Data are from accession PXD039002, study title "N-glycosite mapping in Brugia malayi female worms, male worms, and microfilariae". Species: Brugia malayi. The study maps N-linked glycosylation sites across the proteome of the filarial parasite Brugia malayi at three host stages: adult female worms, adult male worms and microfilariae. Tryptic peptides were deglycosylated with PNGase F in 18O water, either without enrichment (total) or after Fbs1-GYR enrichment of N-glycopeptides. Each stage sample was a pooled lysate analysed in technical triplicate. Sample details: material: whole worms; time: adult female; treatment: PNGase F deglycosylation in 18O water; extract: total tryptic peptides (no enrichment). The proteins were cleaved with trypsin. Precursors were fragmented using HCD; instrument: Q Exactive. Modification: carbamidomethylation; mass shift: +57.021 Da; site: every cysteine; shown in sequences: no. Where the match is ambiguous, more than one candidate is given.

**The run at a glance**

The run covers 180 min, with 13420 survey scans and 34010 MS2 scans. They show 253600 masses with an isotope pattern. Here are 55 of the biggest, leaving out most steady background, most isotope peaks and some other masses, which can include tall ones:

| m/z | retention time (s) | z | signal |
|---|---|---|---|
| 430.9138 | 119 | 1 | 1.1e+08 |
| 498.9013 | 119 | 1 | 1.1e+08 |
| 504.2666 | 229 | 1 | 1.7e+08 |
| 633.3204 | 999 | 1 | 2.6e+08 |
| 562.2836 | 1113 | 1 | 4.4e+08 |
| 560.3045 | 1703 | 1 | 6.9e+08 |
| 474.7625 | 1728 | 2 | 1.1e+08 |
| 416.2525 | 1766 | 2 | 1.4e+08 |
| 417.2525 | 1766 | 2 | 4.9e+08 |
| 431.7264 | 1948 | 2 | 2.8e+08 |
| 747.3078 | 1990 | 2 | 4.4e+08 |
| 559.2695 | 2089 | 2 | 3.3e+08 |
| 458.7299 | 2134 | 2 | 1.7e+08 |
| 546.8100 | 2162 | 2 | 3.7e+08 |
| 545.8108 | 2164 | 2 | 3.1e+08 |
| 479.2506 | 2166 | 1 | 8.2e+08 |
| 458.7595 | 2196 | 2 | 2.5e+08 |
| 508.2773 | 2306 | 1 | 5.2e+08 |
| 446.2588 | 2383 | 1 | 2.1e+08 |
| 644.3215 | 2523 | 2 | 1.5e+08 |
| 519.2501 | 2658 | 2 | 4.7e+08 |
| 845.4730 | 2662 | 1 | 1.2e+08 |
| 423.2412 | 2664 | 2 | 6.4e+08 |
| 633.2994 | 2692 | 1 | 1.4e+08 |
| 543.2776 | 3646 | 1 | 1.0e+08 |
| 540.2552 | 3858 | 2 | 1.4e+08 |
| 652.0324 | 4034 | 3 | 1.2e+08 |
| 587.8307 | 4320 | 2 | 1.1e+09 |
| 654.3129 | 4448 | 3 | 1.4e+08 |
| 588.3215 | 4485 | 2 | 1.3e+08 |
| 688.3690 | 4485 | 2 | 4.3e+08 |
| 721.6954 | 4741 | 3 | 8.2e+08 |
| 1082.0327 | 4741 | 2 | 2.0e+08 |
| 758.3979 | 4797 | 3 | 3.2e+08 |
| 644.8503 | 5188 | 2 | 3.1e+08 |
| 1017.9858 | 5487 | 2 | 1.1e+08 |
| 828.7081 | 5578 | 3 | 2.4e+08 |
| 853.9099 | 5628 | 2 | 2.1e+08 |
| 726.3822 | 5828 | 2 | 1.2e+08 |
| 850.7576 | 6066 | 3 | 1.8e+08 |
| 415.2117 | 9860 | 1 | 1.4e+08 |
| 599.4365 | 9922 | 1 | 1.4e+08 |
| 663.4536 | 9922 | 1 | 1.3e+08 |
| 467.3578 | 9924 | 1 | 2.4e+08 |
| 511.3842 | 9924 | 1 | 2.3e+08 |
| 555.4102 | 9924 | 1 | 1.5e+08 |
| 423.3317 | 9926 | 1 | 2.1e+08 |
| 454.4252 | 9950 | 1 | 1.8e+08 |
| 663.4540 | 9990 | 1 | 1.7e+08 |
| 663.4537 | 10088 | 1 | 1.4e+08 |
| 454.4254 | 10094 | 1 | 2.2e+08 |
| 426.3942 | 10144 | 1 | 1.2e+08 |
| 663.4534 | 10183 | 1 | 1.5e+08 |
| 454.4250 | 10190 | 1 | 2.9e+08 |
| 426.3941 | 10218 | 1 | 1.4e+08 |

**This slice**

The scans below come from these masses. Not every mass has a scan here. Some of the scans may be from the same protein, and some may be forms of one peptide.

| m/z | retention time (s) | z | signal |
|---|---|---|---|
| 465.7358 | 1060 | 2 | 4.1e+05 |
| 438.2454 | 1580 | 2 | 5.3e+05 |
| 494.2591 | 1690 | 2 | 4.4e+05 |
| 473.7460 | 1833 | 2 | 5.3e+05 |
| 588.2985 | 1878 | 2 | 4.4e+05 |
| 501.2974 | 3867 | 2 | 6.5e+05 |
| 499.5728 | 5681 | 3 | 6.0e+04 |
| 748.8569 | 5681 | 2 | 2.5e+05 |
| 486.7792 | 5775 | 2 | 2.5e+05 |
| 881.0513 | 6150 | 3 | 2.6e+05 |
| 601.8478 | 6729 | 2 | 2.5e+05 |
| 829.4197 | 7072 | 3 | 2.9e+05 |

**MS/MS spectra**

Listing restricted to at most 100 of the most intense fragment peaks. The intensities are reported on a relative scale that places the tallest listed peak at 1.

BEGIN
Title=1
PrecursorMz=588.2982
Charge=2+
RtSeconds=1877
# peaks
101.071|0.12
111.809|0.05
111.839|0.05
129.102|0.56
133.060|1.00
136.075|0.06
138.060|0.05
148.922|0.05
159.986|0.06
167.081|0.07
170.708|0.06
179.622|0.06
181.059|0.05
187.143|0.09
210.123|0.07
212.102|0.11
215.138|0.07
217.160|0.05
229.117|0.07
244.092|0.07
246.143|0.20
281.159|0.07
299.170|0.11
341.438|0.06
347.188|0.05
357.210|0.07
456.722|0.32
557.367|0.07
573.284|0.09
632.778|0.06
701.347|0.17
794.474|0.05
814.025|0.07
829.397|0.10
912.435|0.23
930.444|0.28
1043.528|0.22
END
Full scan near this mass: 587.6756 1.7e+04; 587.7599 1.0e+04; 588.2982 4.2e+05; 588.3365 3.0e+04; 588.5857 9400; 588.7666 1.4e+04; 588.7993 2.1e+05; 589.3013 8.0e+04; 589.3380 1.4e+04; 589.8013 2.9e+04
ID: KLDTDQQTLN - near certain
Fragment annotation:
101.07: immonium Q
133.06: y1
187.14: internal-TL-CO
215.14: internal-TL
229.12: y2-NH3
244.09: internal-DQ
246.14: y2
347.19: y3
357.21: b3
456.72: b8-H2O++
573.28: b5
701.35: b6
829.40: b7
912.44: b8-H2O
930.44: b8
1043.53: b9

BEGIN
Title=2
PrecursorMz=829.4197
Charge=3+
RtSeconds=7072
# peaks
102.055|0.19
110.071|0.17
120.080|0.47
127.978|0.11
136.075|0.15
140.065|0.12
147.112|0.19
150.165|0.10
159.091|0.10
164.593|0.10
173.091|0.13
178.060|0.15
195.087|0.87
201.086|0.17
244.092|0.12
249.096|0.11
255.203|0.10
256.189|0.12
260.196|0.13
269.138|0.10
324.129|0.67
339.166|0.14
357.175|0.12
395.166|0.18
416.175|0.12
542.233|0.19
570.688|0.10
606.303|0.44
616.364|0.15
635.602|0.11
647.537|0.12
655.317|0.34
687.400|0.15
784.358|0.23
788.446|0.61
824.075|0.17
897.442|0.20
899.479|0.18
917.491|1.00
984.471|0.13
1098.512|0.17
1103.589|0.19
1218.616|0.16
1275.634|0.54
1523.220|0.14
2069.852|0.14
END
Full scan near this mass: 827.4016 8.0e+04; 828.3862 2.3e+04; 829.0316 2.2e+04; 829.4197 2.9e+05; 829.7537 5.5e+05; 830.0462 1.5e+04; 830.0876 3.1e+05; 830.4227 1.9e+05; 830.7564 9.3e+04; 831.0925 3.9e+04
ID: GHEAFLELSNLGDSVETAENLLK - near certain
Fragment annotation:
102.06: immonium E
110.07: immonium H
120.08: immonium F
147.11: y1
173.09: internal-TA
195.09: b2
201.09: internal-EA
244.09: internal-EN
260.20: y2
324.13: b3
339.17: internal-ENL-H2O
357.18: internal-ENL
395.17: b4
416.18: internal-TAEN
542.23: b5
606.30: b11++
616.36: y5
655.32: b6
687.40: y6
784.36: b7
788.45: y7
897.44: b8
899.48: y8-H2O
917.49: y8
984.47: b9
1098.51: b10
1103.59: y10
1218.62: y11
1275.63: y12

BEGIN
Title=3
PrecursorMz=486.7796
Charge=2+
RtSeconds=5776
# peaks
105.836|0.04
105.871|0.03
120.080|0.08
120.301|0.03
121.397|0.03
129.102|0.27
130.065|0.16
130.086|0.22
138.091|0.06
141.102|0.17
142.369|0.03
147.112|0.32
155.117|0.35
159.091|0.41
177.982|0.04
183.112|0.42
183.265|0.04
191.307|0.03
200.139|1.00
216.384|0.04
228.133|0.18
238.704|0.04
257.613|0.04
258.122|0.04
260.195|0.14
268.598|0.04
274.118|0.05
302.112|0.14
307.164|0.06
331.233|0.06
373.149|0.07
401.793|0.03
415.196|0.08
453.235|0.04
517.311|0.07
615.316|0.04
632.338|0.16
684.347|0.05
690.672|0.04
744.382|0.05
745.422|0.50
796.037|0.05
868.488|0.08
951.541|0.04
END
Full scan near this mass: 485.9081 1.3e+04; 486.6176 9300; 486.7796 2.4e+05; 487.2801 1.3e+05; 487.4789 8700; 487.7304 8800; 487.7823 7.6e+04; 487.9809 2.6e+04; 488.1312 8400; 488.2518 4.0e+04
ID: NLLDWALK - near certain
Fragment annotation:
129.10: y1-H2O
130.09: y1-NH3
147.11: y1
159.09: immonium W
200.14: a2
228.13: b2
258.12: internal-WA
260.20: y2
274.12: internal-DW-CO
302.11: internal-DW
331.23: y3
373.15: internal-DWA
415.20: internal-LDW
517.31: y4
615.32: y5-NH3
632.34: y5
745.42: y6

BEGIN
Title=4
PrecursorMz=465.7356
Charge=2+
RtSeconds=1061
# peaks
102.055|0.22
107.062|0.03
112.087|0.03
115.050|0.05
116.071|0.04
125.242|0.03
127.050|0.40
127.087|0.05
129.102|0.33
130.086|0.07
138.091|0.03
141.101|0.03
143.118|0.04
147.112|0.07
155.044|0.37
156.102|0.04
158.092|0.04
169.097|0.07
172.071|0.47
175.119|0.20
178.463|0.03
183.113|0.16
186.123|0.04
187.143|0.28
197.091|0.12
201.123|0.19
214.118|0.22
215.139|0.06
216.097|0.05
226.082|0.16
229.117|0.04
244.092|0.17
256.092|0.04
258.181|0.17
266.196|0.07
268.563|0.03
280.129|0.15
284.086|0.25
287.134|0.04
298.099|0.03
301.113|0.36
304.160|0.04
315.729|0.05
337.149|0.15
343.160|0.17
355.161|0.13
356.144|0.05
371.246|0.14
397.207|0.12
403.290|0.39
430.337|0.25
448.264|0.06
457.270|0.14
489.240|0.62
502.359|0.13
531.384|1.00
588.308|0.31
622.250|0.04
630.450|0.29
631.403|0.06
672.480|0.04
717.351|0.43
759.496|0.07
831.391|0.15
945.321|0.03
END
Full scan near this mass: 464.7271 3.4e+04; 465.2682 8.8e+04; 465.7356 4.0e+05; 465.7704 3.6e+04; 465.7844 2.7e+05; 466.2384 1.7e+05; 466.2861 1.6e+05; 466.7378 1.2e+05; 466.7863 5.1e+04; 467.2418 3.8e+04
ID: VNEVANER - near certain
Fragment annotation:
102.06: immonium E
112.09: immonium R-NH3
158.09: y1-NH3
175.12: y1
186.12: a2
197.09: b2-NH3
214.12: b2
287.13: y2-NH3
304.16: y2
343.16: b3
489.24: y4
588.31: y5
717.35: y6
831.39: y7

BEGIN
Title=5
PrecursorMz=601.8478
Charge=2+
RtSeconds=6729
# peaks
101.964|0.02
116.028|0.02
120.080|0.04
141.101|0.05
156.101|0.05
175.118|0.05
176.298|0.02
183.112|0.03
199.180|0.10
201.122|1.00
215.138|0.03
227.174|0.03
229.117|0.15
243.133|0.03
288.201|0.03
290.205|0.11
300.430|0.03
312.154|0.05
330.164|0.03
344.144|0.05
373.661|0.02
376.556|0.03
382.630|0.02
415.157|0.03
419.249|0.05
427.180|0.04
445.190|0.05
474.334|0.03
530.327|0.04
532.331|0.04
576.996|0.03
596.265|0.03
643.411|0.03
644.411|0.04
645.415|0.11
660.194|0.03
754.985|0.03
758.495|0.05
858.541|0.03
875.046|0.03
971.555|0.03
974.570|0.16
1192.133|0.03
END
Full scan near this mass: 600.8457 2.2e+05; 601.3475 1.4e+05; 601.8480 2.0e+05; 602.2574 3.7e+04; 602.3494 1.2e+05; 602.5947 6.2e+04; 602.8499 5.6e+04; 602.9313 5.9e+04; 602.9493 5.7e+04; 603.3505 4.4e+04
ID: DIDTLLLEIR via the M+2 peak - near certain
Fragment annotation:
175.12: y1
199.18: internal-LL-CO
201.12: a2
215.14: internal-TL
227.17: internal-LL
229.12: b2
243.13: internal-LE
288.20: y2
312.15: internal-IDT-H2O
330.16: internal-IDT
344.14: b3
427.18: b4-H2O
445.19: b4
530.33: y4
643.41: y5
644.41: y5 iso1
645.42: y5 iso2

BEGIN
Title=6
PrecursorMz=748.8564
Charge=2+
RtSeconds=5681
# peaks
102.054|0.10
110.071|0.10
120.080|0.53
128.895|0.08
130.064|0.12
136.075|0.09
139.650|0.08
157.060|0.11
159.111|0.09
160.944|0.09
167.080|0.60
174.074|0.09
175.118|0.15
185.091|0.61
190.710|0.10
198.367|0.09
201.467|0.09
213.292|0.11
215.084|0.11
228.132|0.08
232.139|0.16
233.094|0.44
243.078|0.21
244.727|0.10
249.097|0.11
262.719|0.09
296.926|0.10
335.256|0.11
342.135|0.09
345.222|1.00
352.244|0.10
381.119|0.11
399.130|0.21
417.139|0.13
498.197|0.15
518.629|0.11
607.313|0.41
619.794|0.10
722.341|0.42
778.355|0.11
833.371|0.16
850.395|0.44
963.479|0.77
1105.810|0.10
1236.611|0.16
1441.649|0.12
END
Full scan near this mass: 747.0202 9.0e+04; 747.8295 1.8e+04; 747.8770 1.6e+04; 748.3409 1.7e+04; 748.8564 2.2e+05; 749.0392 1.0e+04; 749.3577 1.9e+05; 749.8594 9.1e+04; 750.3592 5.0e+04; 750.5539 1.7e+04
ID: EMSSVLQDFDLGR - near certain
Fragment annotation:
102.05: a1
120.08: immonium F
175.12: y1
232.14: y2
233.09: a2
243.08: b2-H2O
345.22: y3
417.14: b4-H2O
607.31: y5
722.34: y6
833.37: y7-NH3
850.40: y7
963.48: y8
1236.61: y11

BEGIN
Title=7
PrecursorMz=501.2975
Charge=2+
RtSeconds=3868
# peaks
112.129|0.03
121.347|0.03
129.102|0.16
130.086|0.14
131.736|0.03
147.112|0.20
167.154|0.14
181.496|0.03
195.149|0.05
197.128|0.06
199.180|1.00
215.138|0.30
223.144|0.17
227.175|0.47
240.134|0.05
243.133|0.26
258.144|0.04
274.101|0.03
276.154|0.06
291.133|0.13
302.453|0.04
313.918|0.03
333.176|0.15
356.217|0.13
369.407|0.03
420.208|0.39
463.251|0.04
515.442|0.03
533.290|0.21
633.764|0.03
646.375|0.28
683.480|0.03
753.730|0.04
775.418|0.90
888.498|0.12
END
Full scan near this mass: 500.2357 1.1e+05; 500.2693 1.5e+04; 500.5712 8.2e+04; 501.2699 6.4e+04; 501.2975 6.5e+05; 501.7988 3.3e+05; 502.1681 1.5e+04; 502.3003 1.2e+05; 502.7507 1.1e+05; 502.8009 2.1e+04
ID: LLEIISGEK - near certain
Fragment annotation:
129.10: y1-H2O
130.09: y1-NH3
147.11: y1
199.18: a2
215.14: internal-LE-CO
227.18: b2
243.13: internal-LE
258.14: y2-H2O
274.10: internal-SGE
276.15: y2
333.18: y3
356.22: b3
420.21: y4
533.29: y5
646.38: y6
775.42: y7
888.50: y8

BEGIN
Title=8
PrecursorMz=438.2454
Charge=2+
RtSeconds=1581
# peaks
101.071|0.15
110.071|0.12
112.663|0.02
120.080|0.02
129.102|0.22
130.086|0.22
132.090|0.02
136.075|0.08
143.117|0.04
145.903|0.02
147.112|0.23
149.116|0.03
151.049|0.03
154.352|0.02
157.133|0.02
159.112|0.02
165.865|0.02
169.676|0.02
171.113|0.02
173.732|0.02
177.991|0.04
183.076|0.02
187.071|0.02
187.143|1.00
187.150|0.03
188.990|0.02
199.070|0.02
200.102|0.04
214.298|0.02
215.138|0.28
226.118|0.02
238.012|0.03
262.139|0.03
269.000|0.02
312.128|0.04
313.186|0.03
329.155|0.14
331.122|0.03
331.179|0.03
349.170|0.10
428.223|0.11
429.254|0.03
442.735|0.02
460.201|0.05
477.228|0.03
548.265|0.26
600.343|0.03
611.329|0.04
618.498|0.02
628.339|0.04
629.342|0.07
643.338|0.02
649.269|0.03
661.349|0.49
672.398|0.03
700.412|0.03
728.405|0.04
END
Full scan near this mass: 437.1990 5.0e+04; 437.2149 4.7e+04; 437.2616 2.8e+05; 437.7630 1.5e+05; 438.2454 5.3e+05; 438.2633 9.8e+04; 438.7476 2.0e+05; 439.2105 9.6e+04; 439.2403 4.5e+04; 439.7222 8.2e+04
ID: TLIAQSDK - near certain
Fragment annotation:
101.07: immonium Q
129.10: y1-H2O
130.09: y1-NH3
147.11: y1
187.14: a2
200.10: internal-AQ
215.14: b2
262.14: y2
313.19: internal-IAQ
331.12: internal-QSD
331.18: y6++
349.17: y3
460.20: y4-NH3
477.23: y4
548.27: y5
643.34: y6-H2O
661.35: y6

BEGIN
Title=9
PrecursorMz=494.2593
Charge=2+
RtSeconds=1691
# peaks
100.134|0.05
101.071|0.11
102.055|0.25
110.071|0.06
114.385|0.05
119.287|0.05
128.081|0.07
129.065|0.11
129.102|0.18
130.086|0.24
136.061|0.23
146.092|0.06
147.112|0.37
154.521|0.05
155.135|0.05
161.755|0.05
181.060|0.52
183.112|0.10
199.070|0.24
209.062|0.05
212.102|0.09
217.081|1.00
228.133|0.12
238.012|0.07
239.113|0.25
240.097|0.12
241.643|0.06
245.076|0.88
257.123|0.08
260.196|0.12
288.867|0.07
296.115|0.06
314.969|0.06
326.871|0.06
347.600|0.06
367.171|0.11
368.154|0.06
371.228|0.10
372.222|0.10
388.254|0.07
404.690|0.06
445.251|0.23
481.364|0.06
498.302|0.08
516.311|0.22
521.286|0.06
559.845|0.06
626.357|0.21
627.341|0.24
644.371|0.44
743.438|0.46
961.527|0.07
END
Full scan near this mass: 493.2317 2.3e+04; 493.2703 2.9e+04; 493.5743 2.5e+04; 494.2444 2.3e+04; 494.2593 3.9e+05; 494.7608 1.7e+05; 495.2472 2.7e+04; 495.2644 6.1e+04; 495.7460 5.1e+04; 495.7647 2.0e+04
ID: DEVQQQLK - near certain
Fragment annotation:
101.07: immonium Q
102.06: immonium E
129.10: y1-H2O
130.09: y1-NH3
147.11: y1
217.08: a2
228.13: internal-VQ
245.08: b2
257.12: internal-QQ
260.20: y2
371.23: y3-NH3
372.22: y6++
388.25: y3
498.30: y4-H2O
516.31: y4
627.34: y5-NH3
644.37: y5
743.44: y6

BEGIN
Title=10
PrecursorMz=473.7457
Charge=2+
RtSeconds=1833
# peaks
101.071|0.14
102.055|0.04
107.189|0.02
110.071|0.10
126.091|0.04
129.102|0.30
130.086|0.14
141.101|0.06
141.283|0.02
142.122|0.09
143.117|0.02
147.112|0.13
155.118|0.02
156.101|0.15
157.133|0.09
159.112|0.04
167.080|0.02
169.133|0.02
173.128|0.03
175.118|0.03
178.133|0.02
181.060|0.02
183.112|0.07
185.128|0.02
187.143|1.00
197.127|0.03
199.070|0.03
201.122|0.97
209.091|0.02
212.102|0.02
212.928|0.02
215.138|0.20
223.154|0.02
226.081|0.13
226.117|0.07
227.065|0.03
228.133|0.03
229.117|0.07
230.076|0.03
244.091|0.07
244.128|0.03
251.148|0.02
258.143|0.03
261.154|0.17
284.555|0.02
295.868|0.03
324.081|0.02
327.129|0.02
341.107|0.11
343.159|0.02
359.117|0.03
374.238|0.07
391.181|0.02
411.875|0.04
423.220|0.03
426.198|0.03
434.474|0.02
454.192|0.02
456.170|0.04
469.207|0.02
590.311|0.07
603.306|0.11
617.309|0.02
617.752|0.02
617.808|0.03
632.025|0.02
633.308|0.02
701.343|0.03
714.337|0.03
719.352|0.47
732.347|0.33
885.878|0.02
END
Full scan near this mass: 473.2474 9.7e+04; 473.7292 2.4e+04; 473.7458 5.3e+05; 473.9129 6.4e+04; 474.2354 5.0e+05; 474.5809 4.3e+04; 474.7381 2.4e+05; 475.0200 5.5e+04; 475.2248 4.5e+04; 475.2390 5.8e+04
ID: TLENDINK - near certain
Fragment annotation:
102.06: immonium E
129.10: y1-H2O
130.09: y1-NH3
147.11: y1
187.14: a2
197.13: b2-H2O
215.14: b2
244.13: y2-NH3
261.15: y2
341.11: internal-END-H2O
343.16: internal-NDI
359.12: internal-END
374.24: y3
423.22: y7++
603.31: y5
714.34: y6-H2O
732.35: y6

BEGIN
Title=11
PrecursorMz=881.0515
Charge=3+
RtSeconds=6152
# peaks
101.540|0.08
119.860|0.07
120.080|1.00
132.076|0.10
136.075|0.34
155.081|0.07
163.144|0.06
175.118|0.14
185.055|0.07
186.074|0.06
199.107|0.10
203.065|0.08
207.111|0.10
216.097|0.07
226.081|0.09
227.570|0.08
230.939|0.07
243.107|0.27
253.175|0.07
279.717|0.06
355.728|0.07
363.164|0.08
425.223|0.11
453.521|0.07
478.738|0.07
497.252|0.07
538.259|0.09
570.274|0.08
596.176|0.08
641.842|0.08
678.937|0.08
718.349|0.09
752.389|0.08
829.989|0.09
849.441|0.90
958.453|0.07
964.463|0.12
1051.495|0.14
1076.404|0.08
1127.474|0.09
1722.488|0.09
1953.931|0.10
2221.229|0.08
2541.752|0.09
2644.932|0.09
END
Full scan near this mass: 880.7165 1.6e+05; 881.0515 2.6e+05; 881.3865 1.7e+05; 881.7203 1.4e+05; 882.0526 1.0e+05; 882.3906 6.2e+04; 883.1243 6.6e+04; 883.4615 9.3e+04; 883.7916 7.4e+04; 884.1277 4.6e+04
ID: NQSQFLSDDYDEFSDPTLSFER via the M+1 peak - very likely
Fragment annotation:
120.08: immonium F
136.08: immonium Y
175.12: y1
185.06: internal-SD-H2O
199.11: internal-PT
203.07: internal-SD
216.10: internal-QS
226.08: b2-NH3
243.11: b2
363.16: internal-SQF
425.22: y7++
538.26: y4
718.35: b6
752.39: y6
849.44: y7
964.46: y8
1051.50: y9

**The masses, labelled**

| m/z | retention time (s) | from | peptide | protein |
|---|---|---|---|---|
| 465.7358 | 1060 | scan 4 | VNEVANER | Bma-sma-1 |
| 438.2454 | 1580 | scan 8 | TLIAQSDK | Bma-sma-1 |
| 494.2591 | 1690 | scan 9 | DEVQQQLK | Bma-sma-1 |
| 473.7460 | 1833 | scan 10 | TLENDINK | Bma-sma-1 |
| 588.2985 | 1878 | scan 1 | KLDTDQQTLN | Bma-sma-1 |
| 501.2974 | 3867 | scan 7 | LLEIISGEK | Bma-sma-1 |
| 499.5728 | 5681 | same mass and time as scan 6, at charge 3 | EMSSVLQDFDLGR | Bma-sma-1 |
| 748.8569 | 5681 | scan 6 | EMSSVLQDFDLGR | Bma-sma-1 |
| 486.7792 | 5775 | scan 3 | NLLDWALK | Bma-sma-1 |
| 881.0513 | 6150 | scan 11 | NQSQFLSDDYDEFSDPTLSFER via the M+1 peak | Bma-sma-1 |
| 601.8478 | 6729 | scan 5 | DIDTLLLEIR via the M+2 peak | Bma-sma-1 |
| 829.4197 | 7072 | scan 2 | GHEAFLELSNLGDSVETAENLLK | Bma-sma-1 |

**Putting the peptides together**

- Scans 1, 2, 3, 4, 5, 6, 7, 8, 9, 10 and 11: 11 peptides of Probable spectrin beta chain, putative (Bma-sma-1, A0A4E9FYP0). These scans cover residues 21-42, 91-99, 441-453, 537-546, 1229-1238, 1270-1292, 1669-1676, 2390-2397, 2674-2681, 3093-3100 and 3246-3253 of its 4014 residues.